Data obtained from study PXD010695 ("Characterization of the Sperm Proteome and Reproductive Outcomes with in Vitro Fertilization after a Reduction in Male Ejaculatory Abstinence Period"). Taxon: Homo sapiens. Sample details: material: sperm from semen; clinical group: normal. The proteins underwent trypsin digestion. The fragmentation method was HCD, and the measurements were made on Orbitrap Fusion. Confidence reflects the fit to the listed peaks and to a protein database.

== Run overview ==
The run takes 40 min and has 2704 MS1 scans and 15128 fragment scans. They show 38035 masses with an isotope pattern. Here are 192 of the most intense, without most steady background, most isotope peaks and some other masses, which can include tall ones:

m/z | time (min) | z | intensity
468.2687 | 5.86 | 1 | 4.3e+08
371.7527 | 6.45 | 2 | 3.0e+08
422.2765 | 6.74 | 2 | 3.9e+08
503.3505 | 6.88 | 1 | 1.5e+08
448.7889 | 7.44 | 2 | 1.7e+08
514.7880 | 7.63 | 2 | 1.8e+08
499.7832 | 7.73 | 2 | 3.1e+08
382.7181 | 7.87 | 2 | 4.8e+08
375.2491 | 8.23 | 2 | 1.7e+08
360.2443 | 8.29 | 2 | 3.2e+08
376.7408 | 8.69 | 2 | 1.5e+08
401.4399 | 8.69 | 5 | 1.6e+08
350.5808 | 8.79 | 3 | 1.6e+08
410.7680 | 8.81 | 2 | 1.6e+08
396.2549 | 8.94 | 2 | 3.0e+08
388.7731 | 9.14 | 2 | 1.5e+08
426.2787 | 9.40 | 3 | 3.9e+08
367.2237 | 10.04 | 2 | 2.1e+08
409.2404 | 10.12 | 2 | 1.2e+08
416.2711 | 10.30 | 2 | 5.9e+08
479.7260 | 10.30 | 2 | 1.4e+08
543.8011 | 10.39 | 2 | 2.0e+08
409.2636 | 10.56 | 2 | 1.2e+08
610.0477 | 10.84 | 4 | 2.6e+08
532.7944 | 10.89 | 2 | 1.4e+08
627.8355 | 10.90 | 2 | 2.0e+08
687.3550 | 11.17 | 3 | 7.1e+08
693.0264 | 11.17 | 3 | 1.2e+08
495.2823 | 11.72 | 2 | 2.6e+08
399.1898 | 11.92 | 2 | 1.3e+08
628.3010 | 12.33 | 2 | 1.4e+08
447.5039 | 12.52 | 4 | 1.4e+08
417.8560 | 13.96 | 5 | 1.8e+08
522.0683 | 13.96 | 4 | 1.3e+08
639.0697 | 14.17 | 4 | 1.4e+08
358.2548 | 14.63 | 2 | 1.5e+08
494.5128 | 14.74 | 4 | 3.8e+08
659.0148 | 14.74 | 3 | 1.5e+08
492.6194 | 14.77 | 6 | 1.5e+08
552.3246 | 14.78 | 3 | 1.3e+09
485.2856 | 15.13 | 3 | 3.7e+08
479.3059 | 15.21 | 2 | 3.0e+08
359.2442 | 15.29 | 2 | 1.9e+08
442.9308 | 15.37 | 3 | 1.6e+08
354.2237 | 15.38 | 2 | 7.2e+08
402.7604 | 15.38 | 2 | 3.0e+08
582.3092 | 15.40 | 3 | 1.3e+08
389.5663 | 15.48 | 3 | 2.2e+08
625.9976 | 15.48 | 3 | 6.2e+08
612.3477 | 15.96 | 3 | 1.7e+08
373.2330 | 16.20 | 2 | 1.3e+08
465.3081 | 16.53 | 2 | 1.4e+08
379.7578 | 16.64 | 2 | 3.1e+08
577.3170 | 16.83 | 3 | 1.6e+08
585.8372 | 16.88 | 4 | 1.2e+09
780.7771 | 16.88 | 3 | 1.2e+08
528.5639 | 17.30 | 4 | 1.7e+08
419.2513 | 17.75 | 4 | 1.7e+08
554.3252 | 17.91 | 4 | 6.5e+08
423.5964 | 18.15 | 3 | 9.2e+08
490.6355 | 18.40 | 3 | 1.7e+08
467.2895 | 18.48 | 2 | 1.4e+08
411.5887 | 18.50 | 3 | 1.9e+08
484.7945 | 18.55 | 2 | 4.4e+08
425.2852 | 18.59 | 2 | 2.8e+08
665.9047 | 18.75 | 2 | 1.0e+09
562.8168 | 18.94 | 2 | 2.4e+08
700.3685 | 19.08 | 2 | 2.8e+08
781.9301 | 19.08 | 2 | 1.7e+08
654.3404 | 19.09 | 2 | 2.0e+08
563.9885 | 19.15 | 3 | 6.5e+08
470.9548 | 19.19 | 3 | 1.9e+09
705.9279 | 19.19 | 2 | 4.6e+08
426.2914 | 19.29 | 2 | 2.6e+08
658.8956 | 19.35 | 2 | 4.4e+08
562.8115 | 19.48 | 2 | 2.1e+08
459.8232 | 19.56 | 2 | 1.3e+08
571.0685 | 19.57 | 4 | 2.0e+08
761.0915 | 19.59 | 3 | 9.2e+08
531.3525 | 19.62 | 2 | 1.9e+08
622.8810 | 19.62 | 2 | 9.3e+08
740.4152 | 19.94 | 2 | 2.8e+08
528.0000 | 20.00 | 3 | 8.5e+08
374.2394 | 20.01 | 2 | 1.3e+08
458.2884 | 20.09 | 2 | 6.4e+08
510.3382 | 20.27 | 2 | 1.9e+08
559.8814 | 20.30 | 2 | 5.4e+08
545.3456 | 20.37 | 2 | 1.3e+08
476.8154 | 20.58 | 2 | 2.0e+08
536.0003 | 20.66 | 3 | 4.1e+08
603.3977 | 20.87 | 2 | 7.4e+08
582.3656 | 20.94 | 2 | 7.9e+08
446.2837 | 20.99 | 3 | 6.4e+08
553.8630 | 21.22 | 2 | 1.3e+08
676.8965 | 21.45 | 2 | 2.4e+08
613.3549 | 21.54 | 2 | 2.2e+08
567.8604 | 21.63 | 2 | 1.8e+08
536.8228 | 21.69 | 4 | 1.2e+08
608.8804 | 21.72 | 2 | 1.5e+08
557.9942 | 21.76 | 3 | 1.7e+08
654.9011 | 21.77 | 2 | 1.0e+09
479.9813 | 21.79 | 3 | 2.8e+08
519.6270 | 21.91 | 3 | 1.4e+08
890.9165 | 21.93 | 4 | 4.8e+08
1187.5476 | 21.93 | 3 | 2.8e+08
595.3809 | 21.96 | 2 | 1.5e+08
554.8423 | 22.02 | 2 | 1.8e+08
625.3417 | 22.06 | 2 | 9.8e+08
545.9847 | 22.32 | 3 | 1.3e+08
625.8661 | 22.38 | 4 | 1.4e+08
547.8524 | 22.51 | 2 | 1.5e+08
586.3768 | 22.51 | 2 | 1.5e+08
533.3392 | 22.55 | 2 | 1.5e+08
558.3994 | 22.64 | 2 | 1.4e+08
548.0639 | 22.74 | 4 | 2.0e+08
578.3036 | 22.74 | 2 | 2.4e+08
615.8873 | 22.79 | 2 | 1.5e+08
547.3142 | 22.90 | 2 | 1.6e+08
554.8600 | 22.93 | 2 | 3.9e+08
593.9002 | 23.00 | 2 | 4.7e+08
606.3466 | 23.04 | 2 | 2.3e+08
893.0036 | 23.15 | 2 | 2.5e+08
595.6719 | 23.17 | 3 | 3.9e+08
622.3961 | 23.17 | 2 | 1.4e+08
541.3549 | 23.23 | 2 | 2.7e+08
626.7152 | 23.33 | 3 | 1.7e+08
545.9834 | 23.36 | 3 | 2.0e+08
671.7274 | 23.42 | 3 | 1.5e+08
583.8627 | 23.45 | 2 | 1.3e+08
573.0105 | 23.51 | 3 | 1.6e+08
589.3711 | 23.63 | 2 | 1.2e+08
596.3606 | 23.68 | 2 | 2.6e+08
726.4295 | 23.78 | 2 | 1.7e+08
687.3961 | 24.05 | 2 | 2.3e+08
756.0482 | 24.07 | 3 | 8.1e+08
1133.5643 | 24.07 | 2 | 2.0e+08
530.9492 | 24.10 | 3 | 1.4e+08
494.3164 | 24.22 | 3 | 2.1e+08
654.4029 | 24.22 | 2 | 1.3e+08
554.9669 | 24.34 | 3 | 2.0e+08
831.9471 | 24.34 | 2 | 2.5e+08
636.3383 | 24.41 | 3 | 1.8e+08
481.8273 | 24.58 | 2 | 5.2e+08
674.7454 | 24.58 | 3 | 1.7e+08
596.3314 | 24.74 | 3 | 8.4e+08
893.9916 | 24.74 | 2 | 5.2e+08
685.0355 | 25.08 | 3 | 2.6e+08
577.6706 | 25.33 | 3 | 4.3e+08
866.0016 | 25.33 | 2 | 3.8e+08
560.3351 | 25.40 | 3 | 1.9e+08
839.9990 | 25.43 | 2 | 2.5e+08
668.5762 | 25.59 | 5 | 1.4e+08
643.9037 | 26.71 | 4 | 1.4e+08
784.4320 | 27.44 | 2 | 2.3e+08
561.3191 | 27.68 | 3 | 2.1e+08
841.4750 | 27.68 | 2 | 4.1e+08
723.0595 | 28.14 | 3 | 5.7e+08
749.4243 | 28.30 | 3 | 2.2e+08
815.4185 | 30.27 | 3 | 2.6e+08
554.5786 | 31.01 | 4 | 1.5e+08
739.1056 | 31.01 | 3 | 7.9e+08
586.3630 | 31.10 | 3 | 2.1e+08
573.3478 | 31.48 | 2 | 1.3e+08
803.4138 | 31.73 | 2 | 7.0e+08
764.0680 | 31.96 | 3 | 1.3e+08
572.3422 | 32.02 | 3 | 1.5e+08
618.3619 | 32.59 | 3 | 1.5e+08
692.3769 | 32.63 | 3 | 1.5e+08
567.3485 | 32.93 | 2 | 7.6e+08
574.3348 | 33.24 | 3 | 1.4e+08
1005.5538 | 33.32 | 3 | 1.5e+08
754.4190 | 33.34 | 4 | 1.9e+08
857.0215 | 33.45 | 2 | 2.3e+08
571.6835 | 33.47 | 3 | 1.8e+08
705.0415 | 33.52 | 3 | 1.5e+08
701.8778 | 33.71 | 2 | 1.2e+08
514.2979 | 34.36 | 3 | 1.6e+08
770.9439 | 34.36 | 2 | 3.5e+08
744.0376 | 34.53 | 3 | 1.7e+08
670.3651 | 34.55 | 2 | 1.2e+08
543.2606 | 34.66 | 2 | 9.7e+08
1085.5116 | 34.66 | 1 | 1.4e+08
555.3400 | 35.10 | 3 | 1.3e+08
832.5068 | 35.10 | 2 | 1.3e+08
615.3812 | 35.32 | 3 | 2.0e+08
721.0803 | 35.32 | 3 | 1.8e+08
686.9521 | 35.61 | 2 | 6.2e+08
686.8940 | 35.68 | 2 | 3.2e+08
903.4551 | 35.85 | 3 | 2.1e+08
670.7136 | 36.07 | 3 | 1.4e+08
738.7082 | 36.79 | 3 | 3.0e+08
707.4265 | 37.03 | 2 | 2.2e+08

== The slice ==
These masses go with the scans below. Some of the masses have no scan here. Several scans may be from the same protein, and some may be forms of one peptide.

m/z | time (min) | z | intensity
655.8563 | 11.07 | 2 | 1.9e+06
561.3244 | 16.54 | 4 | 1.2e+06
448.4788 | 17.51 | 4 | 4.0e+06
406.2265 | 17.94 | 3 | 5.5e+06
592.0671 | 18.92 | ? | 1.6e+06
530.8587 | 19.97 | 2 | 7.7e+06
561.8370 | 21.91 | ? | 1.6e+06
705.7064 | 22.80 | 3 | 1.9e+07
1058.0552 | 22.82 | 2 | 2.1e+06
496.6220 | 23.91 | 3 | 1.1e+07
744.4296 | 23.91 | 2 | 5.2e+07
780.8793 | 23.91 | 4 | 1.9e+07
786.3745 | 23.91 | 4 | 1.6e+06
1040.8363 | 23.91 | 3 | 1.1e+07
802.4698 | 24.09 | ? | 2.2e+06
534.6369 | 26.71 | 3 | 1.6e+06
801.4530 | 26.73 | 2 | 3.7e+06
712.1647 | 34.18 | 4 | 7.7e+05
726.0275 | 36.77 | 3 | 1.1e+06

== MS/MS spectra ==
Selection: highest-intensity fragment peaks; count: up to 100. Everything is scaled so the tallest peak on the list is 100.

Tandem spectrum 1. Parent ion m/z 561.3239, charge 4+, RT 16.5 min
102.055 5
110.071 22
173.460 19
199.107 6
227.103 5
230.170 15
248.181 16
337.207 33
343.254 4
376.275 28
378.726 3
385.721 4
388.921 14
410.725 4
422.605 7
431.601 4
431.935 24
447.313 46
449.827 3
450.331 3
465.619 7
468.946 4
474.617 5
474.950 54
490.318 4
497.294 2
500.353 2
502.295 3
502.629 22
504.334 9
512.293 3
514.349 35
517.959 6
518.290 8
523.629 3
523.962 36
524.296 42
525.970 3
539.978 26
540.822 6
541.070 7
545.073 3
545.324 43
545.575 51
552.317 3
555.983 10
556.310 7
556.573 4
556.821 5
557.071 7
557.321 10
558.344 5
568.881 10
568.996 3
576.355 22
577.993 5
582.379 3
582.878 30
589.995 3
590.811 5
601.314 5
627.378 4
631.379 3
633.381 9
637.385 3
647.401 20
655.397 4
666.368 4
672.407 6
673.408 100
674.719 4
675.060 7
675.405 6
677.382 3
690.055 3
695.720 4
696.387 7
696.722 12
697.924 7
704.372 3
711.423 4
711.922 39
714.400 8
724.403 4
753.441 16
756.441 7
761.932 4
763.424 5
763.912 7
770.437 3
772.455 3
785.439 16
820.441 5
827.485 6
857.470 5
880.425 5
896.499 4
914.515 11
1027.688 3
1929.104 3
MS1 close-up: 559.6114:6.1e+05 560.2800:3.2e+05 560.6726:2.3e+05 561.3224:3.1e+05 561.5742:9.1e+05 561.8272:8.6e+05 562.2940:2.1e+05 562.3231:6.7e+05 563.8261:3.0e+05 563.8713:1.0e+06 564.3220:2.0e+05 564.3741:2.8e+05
Peptide: [TMT6plex]-IVK[TMT6plex]VEHEEM[Oxidation]PEAK[TMT6plex]
ID confidence: secure, 99%
Marked peaks: imm. E (102.055); imm. H (110.071); internal PE-28 (199.107); internal PE (227.103); whole tag (230.170); y4^2+ (337.207); b1 (343.254); y1 (376.275); y5-64^2+ (378.726); b6^3+ (388.921); y5^2+ (410.725); b7^3+ (431.935); y2 (447.313); b4^2+ (449.827); b4^2+ M+1 (450.331); b8^3+ (474.950); b5^2+ (514.349); b9^3+ (523.962); b9^3+ M+1 (524.296); precursor-64^4+ (545.324); precursor-64^4+ M+1 (545.575); b10^3+ (556.310); precursor-18^4+ (556.821); precursor-17^4+ (557.071); precursor-17^4+ M+1 (557.321); y3-18 (558.344); y3 (576.355); b6^2+ (582.878); b7^2+ (647.401); y4-18 (655.397); y4 (673.408); b8^2+ (711.922); y5-64 (756.441); b9^2+ (785.439); y5 (820.441); b5 (1027.688)

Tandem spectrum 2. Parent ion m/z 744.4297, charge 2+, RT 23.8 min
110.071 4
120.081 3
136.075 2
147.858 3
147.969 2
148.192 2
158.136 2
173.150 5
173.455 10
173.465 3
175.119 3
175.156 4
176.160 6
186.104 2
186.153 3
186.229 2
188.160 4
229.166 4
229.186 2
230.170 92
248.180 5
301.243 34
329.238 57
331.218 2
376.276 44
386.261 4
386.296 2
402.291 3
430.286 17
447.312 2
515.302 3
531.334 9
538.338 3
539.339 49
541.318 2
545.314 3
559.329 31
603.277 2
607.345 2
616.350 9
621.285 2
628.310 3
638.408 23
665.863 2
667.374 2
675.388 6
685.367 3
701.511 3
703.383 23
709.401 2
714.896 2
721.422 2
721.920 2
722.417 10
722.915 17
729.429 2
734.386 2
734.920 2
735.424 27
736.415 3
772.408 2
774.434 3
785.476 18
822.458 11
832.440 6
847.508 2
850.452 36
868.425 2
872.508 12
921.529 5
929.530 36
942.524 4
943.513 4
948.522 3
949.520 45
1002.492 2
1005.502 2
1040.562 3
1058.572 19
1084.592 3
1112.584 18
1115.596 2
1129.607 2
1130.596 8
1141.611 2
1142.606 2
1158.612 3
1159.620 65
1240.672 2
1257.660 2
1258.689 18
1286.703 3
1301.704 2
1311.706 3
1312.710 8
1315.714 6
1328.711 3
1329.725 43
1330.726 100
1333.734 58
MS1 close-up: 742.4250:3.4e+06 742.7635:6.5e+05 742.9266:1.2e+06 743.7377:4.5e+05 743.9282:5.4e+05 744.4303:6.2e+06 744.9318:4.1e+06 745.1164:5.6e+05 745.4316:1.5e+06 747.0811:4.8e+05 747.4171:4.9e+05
Peptide: [TMT6plex]-VTEGSFVYK[TMT6plex]
ID confidence: secure, 99%
Marked peaks: imm. F (120.081); imm. Y (136.075); whole tag (230.170); a1 (301.243); b1 (329.238); y1 (376.276); a2 (402.291); b2 (430.286); a3 (531.334); y2 (539.339); b3-18 (541.318); b3 (559.329); b4 (616.350); y3 (638.408); a5 (675.388); b5-18 (685.367); b5 (703.383); precursor-18^2+ (735.424); y4 (785.476); a6 (822.458); b6-18 (832.440); b6 (850.452); y5 (872.508); a7 (921.529); y6 (929.530); b7 (949.520); y7-18 (1040.562); y7 (1058.572); a8 (1084.592); b8 (1112.584); y8-18 (1141.611); y8-18 M+1 (1142.606); y8 (1159.620)

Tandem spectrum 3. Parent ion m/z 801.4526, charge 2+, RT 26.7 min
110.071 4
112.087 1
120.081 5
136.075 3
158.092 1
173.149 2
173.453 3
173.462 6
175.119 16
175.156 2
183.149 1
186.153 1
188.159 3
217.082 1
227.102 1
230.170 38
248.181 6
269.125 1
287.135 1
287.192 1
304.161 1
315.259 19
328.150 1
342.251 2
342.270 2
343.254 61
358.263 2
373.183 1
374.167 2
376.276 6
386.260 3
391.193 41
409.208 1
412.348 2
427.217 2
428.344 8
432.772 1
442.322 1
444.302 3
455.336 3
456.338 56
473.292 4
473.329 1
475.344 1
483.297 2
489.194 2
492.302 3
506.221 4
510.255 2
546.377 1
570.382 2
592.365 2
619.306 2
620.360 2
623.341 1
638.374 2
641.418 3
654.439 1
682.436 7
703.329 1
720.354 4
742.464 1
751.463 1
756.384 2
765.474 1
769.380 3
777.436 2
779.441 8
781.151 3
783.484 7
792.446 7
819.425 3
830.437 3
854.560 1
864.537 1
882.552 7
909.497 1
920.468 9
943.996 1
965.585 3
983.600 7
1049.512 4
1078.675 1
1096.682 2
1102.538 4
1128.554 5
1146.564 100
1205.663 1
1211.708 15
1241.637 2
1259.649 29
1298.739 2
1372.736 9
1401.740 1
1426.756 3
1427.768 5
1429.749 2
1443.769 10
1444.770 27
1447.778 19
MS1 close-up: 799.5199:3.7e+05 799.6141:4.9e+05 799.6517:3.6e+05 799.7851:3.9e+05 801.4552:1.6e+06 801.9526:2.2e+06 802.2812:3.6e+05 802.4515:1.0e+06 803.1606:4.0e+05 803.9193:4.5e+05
Peptide: [TMT6plex]-LLPETVTIDSER
ID confidence: secure, 99%
Marked peaks: imm. R-17 (112.087); y1-17 (158.092); y1 (175.119); internal SE (217.082); internal PE (227.102); whole tag (230.170); y2-17 (287.135); y2 (304.161); a1 (315.259); internal PET (328.150); b1 (343.254); y3-18 (373.183); y3-17 (374.167); y3 (391.193); internal PETV (427.217); a2 (428.344); b2 (456.338); y4-17 (489.194); y4 (506.221); y5 (619.306); a4 (654.439); b4 (682.436); y6-17 (703.329); y6 (720.354); b5-18 (765.474); b5 (783.484); precursor-18^2+ (792.446); y7 (819.425); a6 (854.560); b6-18 (864.537); b6 (882.552); y8 (920.468); b7-18 (965.585); b7 (983.600); y9 (1049.512); b8-18 (1078.675); b8 (1096.682); y10-18 (1128.554); y10 (1146.564); b9 (1211.708); y11-18 (1241.637); y11 (1259.649); b10 (1298.739)

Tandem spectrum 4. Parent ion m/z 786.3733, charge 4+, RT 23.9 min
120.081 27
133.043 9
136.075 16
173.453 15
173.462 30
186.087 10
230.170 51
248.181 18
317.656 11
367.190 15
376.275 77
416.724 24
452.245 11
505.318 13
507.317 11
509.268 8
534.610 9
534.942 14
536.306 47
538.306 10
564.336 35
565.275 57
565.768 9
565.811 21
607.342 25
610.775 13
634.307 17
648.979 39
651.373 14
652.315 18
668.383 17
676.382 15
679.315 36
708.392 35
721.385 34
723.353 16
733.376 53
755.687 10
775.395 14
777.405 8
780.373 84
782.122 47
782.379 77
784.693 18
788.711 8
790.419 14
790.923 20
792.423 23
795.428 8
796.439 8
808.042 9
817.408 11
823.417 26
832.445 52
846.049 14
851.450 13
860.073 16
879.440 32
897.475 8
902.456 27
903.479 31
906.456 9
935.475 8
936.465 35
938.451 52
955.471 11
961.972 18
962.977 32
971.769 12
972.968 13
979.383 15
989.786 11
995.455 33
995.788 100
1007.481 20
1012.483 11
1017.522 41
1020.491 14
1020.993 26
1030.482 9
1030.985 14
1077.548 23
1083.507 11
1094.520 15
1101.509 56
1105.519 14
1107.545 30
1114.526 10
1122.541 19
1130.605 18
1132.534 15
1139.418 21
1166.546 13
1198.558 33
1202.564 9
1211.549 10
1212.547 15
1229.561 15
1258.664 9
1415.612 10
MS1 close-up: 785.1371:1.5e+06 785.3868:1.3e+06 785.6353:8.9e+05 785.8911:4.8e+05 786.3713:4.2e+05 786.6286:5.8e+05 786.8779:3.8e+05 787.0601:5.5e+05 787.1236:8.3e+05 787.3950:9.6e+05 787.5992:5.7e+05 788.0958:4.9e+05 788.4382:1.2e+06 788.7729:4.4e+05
Peptide: [TMT6plex]-GYDSAGVGFDGGNDK[TMT6plex]DWEANAC[Carbamidomethyl]K[TMT6plex] plus a sodium ion in place of a proton (+21.982 Da), site not determined
ID confidence: probable, 90%
Marked peaks: imm. F (120.081); imm. C(cam) (133.043); imm. Y (136.075); whole tag (230.170); y1 (376.275); y9^3+ (534.610); y9^3+ M+1 (534.942); y2 (536.306); b3 (565.275); y3 (607.342); b4-18 (634.307); y13^3+ (648.979); b4 (652.315); y4 (721.385); b5 (723.353); y5-17 (775.395); b6 (780.373); precursor-17^4+ (782.122); precursor-17^4+ M+1 (782.379); y5 (792.423); a7 (851.450); y20^3+ (860.073); b7 (879.440); b8 (936.465); y13^2+ (972.968); b16^2+ (1007.481); y14^2+ (1030.482); y14^2+ M+1 (1030.985); y16^2+ (1132.534); b10 (1198.558); b19^2+ (1211.549)

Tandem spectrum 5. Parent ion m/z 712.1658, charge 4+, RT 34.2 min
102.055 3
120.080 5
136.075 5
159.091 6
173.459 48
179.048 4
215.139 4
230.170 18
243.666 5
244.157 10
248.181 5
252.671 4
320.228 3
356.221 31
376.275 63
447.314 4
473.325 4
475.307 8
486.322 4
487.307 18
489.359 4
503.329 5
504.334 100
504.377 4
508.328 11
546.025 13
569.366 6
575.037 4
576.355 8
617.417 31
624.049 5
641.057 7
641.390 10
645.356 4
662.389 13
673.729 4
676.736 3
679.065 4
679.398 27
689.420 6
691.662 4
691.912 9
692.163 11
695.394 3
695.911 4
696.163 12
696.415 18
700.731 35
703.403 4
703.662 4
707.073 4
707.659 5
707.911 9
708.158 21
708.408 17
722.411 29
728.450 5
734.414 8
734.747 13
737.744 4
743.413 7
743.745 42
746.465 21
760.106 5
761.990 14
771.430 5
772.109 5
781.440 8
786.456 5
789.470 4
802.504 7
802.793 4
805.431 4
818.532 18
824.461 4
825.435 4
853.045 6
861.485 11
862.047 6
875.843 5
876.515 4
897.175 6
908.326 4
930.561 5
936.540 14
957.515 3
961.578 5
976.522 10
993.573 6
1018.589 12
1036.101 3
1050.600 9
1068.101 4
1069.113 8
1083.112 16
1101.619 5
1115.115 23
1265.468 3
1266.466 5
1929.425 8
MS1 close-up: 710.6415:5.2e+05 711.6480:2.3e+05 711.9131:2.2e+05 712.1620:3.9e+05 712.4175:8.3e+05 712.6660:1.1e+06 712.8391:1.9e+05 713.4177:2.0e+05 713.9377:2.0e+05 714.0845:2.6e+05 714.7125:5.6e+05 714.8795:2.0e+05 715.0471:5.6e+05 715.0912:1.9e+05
Peptide: [TMT6plex]-RLPDLIK[TMT6plex]EVLSM[Oxidation]DDEIQK[TMT6plex]
ID confidence: secure, 99%
Marked peaks: imm. E (102.055); whole tag (230.170); y2-17^2+ (244.157); y2^2+ (252.671); b4^2+ (356.221); y1 (376.275); b8^3+ (475.307); y2-18 (486.322); y2-17 (487.307); y2 (504.334); b9^3+ (508.328); b10^3+ (546.025); b11^3+ (575.037); y3 (617.417); b12^3+ (624.049); b13^3+ (662.389); precursor-64^4+ (696.163); precursor-64^4+ M+1 (696.415); b14^3+ (700.731); precursor-18^4+ (707.659); precursor-17^4+ (707.911); precursor-17^4+ M+1 (708.158); precursor-17^4+ M+2 (708.408); y4-18 (728.450); b15^3+ (743.745); y4 (746.465); b9^2+ (761.990); b16^3+ (781.440); b10^2+ (818.532); b11-18^2+ (853.045); y5 (861.485); b11^2+ (862.047); y6 (976.522); y14-64^2+ (1036.101); b14^2+ (1050.600); y14^2+ (1068.101); b15^2+ (1115.115)

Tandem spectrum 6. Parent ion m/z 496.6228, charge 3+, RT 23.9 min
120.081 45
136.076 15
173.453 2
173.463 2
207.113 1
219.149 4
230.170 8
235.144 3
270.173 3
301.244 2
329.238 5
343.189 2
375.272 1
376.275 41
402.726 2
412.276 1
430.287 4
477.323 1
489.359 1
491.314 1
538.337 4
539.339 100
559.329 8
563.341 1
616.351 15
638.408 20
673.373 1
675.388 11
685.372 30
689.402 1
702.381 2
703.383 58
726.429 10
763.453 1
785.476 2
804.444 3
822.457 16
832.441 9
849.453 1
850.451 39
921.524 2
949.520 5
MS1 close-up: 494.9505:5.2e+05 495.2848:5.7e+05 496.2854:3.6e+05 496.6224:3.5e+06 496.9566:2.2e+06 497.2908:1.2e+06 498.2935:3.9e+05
Same neutral mass as scan 2, in a different charge state and at about the same time. The peaks in common include that scan's b4, b5, b6, b7, y1, y2, y3 and y4.
Peptide: [TMT6plex]-VTEGSFVYK[TMT6plex]
ID confidence: secure, 99%
Marked peaks: imm. F (120.081); imm. Y (136.076); whole tag (230.170); y2^2+ (270.173); a1 (301.244); b1 (329.238); y1 (376.275); b2-18 (412.276); b2 (430.287); y2 (539.339); b3 (559.329); b4 (616.351); y3 (638.408); a5 (675.388); b5-18 (685.372); b5 (703.383); y4 (785.476); a6 (822.457); b6-18 (832.441); b6 (850.451); a7 (921.524); b7 (949.520)

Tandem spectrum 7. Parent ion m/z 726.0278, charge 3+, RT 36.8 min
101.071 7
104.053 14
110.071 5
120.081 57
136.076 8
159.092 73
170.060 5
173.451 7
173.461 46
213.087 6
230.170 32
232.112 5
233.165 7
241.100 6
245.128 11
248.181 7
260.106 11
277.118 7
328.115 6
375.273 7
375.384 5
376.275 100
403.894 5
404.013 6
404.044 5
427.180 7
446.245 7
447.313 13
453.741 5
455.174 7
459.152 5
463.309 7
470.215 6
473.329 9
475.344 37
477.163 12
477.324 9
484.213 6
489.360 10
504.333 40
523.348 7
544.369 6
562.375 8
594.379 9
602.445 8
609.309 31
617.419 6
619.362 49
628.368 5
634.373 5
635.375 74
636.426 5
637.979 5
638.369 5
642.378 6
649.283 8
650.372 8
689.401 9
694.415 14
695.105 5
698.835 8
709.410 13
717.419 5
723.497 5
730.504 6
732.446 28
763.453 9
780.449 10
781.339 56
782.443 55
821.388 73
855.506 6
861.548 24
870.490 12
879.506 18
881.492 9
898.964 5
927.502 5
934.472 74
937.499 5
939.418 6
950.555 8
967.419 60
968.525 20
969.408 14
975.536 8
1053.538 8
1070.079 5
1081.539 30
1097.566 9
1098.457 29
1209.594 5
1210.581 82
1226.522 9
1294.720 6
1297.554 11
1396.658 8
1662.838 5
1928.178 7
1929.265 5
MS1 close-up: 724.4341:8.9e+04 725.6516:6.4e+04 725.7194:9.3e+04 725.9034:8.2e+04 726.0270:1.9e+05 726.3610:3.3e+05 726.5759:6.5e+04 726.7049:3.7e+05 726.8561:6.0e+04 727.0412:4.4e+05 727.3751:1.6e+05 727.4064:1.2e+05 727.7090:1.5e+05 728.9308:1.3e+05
Peptide: [TMT6plex]-FC[Carbamidomethyl]EDWMQAFLN[Deamidated]GAK[TMT6plex]
ID confidence: secure, 99%
Marked peaks: imm. Q (101.071); imm. M (104.053); imm. F (120.081); imm. W (159.092); whole tag (230.170); y1 (376.275); y2 (447.313); y3 (504.333); y4 (619.362); y5 (732.446); b4 (781.339); y6 (879.506); a5 (939.418); y7 (950.555); b5 (967.419); b6 (1098.457); b7 (1226.522); b8 (1297.554)

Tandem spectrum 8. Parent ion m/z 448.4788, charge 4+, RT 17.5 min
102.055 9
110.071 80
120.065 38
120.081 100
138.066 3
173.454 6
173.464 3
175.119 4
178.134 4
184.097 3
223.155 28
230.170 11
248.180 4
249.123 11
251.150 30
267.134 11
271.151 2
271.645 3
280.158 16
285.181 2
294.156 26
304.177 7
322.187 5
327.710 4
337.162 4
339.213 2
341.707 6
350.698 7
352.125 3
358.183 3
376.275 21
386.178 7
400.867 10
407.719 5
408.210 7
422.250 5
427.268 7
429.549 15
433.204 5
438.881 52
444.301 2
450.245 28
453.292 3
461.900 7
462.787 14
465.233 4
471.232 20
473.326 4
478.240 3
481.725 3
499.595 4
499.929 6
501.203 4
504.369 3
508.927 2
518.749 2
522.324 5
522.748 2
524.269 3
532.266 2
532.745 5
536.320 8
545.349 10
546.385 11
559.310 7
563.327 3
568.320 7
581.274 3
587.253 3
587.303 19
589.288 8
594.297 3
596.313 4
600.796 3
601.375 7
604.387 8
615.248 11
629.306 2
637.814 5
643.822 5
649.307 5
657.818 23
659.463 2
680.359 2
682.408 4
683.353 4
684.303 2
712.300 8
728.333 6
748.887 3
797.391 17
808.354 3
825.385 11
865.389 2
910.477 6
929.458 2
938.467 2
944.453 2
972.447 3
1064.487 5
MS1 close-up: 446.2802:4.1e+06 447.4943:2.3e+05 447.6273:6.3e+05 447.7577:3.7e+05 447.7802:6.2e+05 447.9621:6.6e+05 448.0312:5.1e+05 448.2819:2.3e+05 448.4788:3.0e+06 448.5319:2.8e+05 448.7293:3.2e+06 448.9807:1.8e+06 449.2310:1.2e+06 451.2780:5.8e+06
Peptide: no reliable match

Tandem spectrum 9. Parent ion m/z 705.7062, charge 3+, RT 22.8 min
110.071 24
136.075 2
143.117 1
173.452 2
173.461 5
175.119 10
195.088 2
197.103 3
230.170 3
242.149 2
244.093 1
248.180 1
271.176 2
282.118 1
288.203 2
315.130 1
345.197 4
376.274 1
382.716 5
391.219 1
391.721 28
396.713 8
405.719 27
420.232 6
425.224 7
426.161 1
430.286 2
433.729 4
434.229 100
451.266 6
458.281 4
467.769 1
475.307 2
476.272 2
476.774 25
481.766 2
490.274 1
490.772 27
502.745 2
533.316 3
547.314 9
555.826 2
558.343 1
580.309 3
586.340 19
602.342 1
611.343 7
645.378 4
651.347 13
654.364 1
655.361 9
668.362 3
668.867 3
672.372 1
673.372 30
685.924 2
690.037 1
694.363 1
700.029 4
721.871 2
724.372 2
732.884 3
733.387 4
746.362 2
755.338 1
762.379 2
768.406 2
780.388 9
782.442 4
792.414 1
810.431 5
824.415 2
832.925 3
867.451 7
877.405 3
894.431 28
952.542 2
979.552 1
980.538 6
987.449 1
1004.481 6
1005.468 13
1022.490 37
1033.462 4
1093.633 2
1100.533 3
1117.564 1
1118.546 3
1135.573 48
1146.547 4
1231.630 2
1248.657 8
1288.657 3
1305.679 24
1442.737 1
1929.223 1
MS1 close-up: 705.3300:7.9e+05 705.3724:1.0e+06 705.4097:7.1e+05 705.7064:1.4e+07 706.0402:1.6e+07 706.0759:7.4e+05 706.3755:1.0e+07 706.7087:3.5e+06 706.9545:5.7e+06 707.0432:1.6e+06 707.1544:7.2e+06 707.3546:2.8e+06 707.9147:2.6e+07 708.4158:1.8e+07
Peptide: [TMT6plex]-DIQSHGIIQNEAEYLR
ID confidence: secure, 99%
Marked peaks: imm. H (110.071); imm. Y (136.075); y1 (175.119); internal HG (195.088); whole tag (230.170); internal IQ (242.149); internal NE (244.093); y2-17 (271.176); internal SHG (282.118); y2 (288.203); internal NEA (315.130); b1 (345.197); b5-18^2+ (396.713); b5^2+ (405.719); b6-18^2+ (425.224); a2 (430.286); b6^2+ (434.229); y3 (451.266); b2 (458.281); b7-18^2+ (481.766); b7^2+ (490.772); y8-18^2+ (502.745); b8^2+ (547.314); a3 (558.343); y4 (580.309); b3 (586.340); b9-18^2+ (602.342); b9^2+ (611.343); a4 (645.378); y5 (651.347); b4-18 (655.361); b10^2+ (668.362); b10^2+ M+1 (668.867); b4 (673.372); precursor-17^3+ (700.029); y12^2+ (721.871); b11-17^2+ (724.372); b11^2+ (732.884); b11^2+ M+1 (733.387); y6-18 (762.379); b12^2+ (768.406); y6 (780.388); b5-18 (792.414); b5 (810.431); b13-17^2+ (824.415); b13^2+ (832.925); b6 (867.451); y7-17 (877.405); y7 (894.431); a7 (952.542); b7 (980.538); y8-18 (1004.481); y8-17 (1005.468); y8 (1022.490); y9-18 (1117.564); y9-17 (1118.546); y9 (1135.573); y10-17 (1231.630); y10 (1248.657); y11-17 (1288.657); y11 (1305.679); y12 (1442.737)

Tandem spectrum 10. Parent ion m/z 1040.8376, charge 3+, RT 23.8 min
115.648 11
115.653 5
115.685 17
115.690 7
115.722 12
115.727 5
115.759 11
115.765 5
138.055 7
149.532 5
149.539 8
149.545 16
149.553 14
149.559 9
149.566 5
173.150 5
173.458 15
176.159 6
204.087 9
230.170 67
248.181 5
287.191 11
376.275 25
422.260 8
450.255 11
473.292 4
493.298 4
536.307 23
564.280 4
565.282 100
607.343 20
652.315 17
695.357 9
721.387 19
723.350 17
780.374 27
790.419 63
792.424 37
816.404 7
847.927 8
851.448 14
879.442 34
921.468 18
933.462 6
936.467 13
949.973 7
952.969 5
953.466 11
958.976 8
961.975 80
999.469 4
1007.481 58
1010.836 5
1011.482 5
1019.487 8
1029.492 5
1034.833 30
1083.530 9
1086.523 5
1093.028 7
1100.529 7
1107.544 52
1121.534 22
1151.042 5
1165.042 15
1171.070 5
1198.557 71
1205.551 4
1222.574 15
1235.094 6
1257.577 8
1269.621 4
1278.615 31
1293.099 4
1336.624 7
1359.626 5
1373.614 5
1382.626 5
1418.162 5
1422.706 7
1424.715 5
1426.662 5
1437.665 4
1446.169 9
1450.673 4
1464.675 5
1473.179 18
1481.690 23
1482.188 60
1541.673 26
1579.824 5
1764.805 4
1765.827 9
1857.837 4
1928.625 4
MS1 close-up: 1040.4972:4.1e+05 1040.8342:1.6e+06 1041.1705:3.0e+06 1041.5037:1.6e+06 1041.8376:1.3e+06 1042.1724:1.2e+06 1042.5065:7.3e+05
Against scan 4, this peptide measures about 21.97 Da lighter. Shared peaks include that scan's b8, b10, b16^2+, y1, y2, y3, y4 and y5. Shifted by that mass, divided by the ion's charge: that scan's y13^2+ to 961.975, y14^2+ to 1019.487, y16^2+ to 1121.534.
Peptide: [TMT6plex]-GYDSAGVGFDGGNDK[TMT6plex]DWEANAC[Carbamidomethyl]K[TMT6plex]
ID confidence: secure, 99%
Marked peaks: whole tag (230.170); b1 (287.191); y1 (376.275); a2 (422.260); b2 (450.255); internal DK[TMT6plex] (473.292); y2 (536.307); b3 (565.282); y3 (607.343); b4 (652.315); a5 (695.357); y4 (721.387); b5 (723.350); b6 (780.374); y9^2+ (790.419); y5 (792.424); y10^2+ (847.927); a7 (851.448); b7 (879.442); y6 (921.468); y12^2+ (933.462); b8 (936.467); b15^2+ (949.973); y13-18^2+ (952.969); y13-17^2+ (953.466); y13^2+ (961.975); b16^2+ (1007.481); y14^2+ (1019.487); precursor-18^3+ (1034.833); b9 (1083.530); y15^2+ (1093.028); b17^2+ (1100.529); y7 (1107.544); y16^2+ (1121.534); b18^2+ (1165.042); y17^2+ (1171.070); b10 (1198.557); y8-17 (1205.551); y8 (1222.574); y19^2+ (1235.094); b20^2+ (1257.577); y20^2+ (1278.615); b21^2+ (1293.099); b14 (1541.673); y9 (1579.824)

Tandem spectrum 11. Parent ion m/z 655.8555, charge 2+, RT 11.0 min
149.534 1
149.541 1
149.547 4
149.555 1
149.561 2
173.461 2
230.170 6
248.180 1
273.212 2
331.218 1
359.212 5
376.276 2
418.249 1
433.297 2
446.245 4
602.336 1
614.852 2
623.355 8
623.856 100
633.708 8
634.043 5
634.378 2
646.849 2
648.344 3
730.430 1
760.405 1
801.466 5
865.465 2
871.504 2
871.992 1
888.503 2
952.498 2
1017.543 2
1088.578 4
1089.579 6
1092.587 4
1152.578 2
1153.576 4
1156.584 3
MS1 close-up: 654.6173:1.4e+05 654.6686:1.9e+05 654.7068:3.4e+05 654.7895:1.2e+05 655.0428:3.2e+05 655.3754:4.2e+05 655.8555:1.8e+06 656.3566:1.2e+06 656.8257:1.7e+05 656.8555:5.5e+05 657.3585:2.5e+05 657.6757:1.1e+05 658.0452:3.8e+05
Peptide: [TMT6plex]-ESPSGTM[Oxidation]K[TMT6plex]
ID confidence: probable, 90%
Marked peaks: whole tag (230.170); a1 (331.218); b1 (359.212); y1 (376.276); a2 (418.249); b2 (446.245); precursor-64^2+ (623.856); precursor-18^2+ (646.849); y6-64 (801.466); y6 (865.465); y7-64 (888.503); y7 (952.498)

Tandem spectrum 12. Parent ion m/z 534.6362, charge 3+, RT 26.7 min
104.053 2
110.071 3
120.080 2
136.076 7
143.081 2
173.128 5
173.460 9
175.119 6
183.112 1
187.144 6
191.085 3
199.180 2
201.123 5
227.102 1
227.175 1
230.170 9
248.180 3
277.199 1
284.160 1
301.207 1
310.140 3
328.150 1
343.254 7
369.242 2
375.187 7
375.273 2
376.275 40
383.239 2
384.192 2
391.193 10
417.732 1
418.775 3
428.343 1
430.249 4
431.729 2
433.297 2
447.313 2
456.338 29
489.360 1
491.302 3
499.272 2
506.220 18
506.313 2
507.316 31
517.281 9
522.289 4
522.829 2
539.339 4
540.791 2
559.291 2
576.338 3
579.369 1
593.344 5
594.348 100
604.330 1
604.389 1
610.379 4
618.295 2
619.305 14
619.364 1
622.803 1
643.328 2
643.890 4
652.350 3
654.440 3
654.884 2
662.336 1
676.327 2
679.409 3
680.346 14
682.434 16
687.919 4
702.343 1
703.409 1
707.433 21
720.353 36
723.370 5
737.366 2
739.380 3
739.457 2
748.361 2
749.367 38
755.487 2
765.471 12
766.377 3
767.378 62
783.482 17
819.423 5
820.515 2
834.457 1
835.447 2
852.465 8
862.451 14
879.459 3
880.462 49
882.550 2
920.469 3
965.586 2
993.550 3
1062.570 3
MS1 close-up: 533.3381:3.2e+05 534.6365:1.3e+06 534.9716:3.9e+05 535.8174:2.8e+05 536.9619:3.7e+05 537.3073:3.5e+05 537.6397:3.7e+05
The same neutral mass as scan 3, in a different charge state and at about the same time. Recurring here: scan 3's b6, y1, y3, y4, y5, y6, y7 and y8.
Peptide: [TMT6plex]-LLPETVTIDSER
ID confidence: secure, 99%
Marked peaks: y1 (175.119); whole tag (230.170); internal PET-18 (310.140); internal PET (328.150); b1 (343.254); y3 (391.193); a2 (428.343); b2 (456.338); y4 (506.220); y5 (619.305); a4 (654.440); b4 (682.434); y6-18 (702.343); y6 (720.353); a5 (755.487); b5-18 (765.471); b5 (783.482); y7 (819.423); b6 (882.550); y8 (920.469); b7-18 (965.586)

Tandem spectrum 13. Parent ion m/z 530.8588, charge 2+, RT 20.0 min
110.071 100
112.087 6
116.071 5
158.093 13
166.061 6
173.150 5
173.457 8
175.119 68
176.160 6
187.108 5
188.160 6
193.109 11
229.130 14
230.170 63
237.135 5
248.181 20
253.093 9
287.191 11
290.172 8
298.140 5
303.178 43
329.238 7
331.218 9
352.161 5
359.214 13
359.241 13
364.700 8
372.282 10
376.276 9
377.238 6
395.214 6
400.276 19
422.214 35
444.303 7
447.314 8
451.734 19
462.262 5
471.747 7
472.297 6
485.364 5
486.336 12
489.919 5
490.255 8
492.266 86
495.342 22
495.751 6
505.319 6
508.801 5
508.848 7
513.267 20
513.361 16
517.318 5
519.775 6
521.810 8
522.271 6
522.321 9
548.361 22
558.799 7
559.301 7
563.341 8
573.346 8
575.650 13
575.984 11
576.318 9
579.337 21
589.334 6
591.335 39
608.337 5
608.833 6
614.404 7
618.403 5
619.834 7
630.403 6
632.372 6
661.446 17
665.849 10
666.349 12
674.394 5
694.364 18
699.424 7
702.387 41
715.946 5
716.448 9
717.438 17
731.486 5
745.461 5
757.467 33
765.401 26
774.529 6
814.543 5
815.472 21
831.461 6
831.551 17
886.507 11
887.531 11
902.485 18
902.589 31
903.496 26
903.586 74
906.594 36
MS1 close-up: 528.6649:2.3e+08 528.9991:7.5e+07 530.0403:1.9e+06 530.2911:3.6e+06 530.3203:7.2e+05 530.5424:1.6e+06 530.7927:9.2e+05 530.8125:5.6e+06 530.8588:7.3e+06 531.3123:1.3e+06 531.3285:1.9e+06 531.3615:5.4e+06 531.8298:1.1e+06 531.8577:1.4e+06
Peptide: unassigned
Seems to contain ions of: [TMT6plex]-SISISVAR, charge 2, m/z 531.33; its peaks: y1 (175.119); b3 (517.318); b4 (630.403); y6 (632.372); b5 (717.438); y7 (745.461)

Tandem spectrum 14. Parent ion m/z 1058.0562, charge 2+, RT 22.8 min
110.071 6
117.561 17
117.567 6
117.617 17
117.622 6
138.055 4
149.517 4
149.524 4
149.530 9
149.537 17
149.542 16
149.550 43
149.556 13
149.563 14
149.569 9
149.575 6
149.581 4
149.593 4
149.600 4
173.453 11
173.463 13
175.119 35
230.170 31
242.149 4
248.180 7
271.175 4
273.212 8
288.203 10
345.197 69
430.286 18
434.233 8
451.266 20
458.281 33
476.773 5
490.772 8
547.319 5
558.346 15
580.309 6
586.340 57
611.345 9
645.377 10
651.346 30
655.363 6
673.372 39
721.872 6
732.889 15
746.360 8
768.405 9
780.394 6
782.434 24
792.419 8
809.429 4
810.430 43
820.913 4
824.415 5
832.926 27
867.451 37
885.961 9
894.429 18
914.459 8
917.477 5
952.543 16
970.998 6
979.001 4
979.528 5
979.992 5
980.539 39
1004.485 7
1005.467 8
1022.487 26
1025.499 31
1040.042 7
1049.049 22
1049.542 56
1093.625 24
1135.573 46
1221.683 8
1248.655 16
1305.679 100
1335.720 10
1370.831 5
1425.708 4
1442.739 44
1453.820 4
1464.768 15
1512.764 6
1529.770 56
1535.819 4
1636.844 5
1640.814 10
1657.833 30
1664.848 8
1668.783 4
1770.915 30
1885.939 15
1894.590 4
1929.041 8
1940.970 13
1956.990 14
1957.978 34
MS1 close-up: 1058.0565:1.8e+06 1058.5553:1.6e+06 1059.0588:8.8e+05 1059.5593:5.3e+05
The same neutral mass as scan 9, at another charge and at about the same time. Recurring here: scan 9's y6, y7, y8, y9, y10, y11, y12 and y12^2+.
Peptide: [TMT6plex]-DIQSHGIIQNEAEYLR
ID confidence: secure, 99%
Marked peaks: imm. H (110.071); y1 (175.119); whole tag (230.170); internal IQ (242.149); y2-17 (271.175); y2 (288.203); b1 (345.197); a2 (430.286); y3 (451.266); b2 (458.281); b8^2+ (547.319); a3 (558.346); y4 (580.309); b3 (586.340); b9^2+ (611.345); a4 (645.377); y5 (651.346); b4-18 (655.363); b4 (673.372); y12^2+ (721.872); b11^2+ (732.889); b12^2+ (768.405); y6 (780.394); a5 (782.434); b5-18 (792.419); b5 (810.430); y14-17^2+ (820.913); b13-17^2+ (824.415); b13^2+ (832.926); b6 (867.451); y15^2+ (885.961); y7 (894.429); b14^2+ (914.459); a7 (952.543); b15^2+ (970.998); b7 (980.539); y8-18 (1004.485); y8-17 (1005.467); y8 (1022.487); precursor-18^2+ (1049.049); precursor-17^2+ (1049.542); b8 (1093.625); y9 (1135.573); b9 (1221.683); y10 (1248.655); y11 (1305.679); b10 (1335.720); y12-17 (1425.708); y12 (1442.739); b11 (1464.768); y13 (1529.770); a13 (1636.844); y14-17 (1640.814); y14 (1657.833); b13 (1664.848); y15 (1770.915)

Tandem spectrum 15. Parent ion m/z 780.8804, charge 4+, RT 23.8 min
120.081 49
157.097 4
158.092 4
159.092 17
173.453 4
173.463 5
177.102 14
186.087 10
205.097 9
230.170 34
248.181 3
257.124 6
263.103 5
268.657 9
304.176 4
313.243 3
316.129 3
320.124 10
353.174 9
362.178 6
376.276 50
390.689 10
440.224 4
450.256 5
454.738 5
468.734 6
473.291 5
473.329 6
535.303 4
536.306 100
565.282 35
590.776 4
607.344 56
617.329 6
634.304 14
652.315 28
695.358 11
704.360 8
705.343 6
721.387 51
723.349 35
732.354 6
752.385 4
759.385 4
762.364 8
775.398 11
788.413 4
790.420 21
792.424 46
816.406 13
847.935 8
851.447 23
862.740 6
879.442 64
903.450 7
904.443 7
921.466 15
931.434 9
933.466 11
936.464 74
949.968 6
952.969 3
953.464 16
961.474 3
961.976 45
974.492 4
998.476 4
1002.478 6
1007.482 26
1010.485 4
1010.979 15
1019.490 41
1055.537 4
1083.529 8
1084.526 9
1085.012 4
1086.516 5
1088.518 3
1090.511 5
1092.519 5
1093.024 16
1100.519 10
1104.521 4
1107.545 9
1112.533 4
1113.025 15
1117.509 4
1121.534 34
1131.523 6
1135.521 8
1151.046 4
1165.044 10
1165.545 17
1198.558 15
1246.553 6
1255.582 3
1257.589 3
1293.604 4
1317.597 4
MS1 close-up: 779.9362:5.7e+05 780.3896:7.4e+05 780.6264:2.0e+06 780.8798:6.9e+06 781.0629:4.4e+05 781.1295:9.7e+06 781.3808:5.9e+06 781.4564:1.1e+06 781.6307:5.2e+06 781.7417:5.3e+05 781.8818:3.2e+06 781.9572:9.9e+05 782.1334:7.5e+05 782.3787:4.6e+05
Same neutral mass as scan 10, at another charge and at about the same time. Recurring here: that scan's y7, y9^2+, y10^2+, y12^2+, y13^2+, y14^2+, y15^2+ and y16^2+.
Peptide: [TMT6plex]-GYDSAGVGFDGGNDK[TMT6plex]DWEANAC[Carbamidomethyl]K[TMT6plex]
ID confidence: secure, 99%
Marked peaks: imm. F (120.081); internal GV (157.097); internal AN-28 (158.092); imm. W (159.092); internal GF-28 (177.102); internal AN (186.087); internal GF (205.097); whole tag (230.170); internal ANA (257.124); internal FD (263.103); y2^2+ (268.657); y3^2+ (304.176); internal WE (316.129); internal GFD (320.124); y1 (376.276); b2 (450.256); internal DK[TMT6plex] (473.291); y2 (536.306); b3 (565.282); y3 (607.344); b4-18 (634.304); b4 (652.315); a5 (695.358); y4-17 (704.360); b5-18 (705.343); y4 (721.387); b5 (723.349); b6-18 (762.364); y5-17 (775.398); internal K[TMT6plex]DWE (788.413); y9^2+ (790.420); y5 (792.424); y10^2+ (847.935); a7 (851.447); b7 (879.442); y6-18 (903.450); y6-17 (904.443); y6 (921.466); y12^2+ (933.466); b8 (936.464); b15^2+ (949.968); y13-18^2+ (952.969); y13-17^2+ (953.464); y13^2+ (961.976); b16-18^2+ (998.476); b16^2+ (1007.482); y14-18^2+ (1010.485); y14-17^2+ (1010.979); y14^2+ (1019.490); a9 (1055.537); b9 (1083.529); b9 M+1 (1084.526); y7-17 (1090.511); y15^2+ (1093.024); b17^2+ (1100.519); y7 (1107.545); y16-18^2+ (1112.533); y16-17^2+ (1113.025); y16^2+ (1121.534); b18^2+ (1165.044); b18^2+ M+1 (1165.545); b10 (1198.558); b11 (1255.582); b20^2+ (1257.589)

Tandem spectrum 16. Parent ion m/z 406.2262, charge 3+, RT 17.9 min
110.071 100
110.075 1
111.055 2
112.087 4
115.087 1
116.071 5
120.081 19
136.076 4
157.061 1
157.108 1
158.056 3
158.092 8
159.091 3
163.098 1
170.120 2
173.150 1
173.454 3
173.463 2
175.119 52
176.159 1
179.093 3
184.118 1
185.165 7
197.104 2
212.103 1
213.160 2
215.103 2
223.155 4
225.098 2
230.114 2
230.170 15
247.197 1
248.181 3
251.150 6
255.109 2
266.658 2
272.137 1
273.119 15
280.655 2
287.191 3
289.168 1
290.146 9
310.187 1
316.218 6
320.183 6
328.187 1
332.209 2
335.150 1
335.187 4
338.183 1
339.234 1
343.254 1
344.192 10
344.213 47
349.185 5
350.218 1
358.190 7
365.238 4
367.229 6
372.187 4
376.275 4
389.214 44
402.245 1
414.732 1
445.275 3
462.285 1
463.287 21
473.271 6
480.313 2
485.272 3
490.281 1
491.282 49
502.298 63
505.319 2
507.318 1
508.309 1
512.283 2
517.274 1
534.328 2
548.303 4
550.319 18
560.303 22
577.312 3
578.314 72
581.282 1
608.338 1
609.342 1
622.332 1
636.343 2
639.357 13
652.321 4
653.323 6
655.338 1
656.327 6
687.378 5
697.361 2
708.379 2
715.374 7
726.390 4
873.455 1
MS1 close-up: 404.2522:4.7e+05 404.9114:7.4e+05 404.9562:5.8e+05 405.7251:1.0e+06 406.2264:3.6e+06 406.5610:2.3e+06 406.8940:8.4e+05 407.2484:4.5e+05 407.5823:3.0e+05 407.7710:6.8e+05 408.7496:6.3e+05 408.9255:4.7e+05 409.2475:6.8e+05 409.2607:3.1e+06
Peptide: [TMT6plex]-NFSHLVDR
ID confidence: secure, 99%
Marked peaks: imm. H (110.071); imm. R-17 (112.087); imm. F (120.081); y1-18 (157.108); y1-17 (158.092); y1 (175.119); internal LV-28 (185.165); internal SH-28 (197.104); internal LV (213.160); internal VD (215.103); internal HL-28 (223.155); internal SH (225.098); whole tag (230.170); internal HL (251.150); y2-18 (272.137); y2-17 (273.119); y2 (290.146); a1 (316.218); y5^2+ (320.183); internal LVD (328.187); internal SHL (338.183); b1 (344.213); b4-18^2+ (349.185); internal HLV (350.218); b4^2+ (358.190); y3-17 (372.187); y3 (389.214); b5^2+ (414.732); a2 (463.287); b2-18 (473.271); y4-17 (485.272); b2 (491.282); y4 (502.298); a3 (550.319); b3-18 (560.303); b3 (578.314); y5-17 (622.332); y5 (639.357); a4 (687.378); b4-18 (697.361); y6-18 (708.379); b4 (715.374); y6 (726.390); y7 (873.455)

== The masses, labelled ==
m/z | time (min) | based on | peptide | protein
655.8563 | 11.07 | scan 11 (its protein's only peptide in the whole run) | [TMT6plex]-ESPSGTM[Oxidation]K[TMT6plex] | APEH (rests on one peptide)
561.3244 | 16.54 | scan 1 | [TMT6plex]-IVK[TMT6plex]VEHEEM[Oxidation]PEAK[TMT6plex] | C17orf75
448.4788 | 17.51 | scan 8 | unknown | -
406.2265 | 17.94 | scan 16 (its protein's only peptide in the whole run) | [TMT6plex]-NFSHLVDR | DOCK5 (rests on one peptide)
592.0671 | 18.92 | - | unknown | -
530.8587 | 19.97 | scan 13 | unknown | -
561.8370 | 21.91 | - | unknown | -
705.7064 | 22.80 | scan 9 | [TMT6plex]-DIQSHGIIQNEAEYLR | CAPZA3
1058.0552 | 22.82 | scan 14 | [TMT6plex]-DIQSHGIIQNEAEYLR | CAPZA3
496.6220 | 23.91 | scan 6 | [TMT6plex]-VTEGSFVYK[TMT6plex] | GDI2
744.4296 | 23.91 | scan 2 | [TMT6plex]-VTEGSFVYK[TMT6plex] | GDI2
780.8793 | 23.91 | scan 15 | [TMT6plex]-GYDSAGVGFDGGNDK[TMT6plex]DWEANAC[Carbamidomethyl]K[TMT6plex] | GFPT1
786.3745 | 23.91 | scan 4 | [TMT6plex]-GYDSAGVGFDGGNDK[TMT6plex]DWEANAC[Carbamidomethyl]K[TMT6plex] + a sodium ion in place of a proton (+21.982 Da) (site open) | GFPT1
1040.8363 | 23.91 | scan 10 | [TMT6plex]-GYDSAGVGFDGGNDK[TMT6plex]DWEANAC[Carbamidomethyl]K[TMT6plex] | GFPT1
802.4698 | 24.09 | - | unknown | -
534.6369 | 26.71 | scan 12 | [TMT6plex]-LLPETVTIDSER | C17orf75
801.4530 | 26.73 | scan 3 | [TMT6plex]-LLPETVTIDSER | C17orf75
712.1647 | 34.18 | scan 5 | [TMT6plex]-RLPDLIK[TMT6plex]EVLSM[Oxidation]DDEIQK[TMT6plex] | GFPT1
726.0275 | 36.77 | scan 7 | [TMT6plex]-FC[Carbamidomethyl]EDWMQAFLN[Deamidated]GAK[TMT6plex] | C17orf75

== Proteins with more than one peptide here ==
- Scans 1, 3, 7 and 12: 3 peptides of Protein Njmu-R1 (C17orf75, Q9HAS0). These scans cover residues 134-145, 295-308 and 366-378 of its 396 residues.
- Scans 4, 5, 10 and 15: 2 peptides of Glutamine--fructose-6-phosphate aminotransferase [isomerizing] 1 (GFPT1, Q06210). These scans cover residues 34-56 and 530-547 of its 699 residues.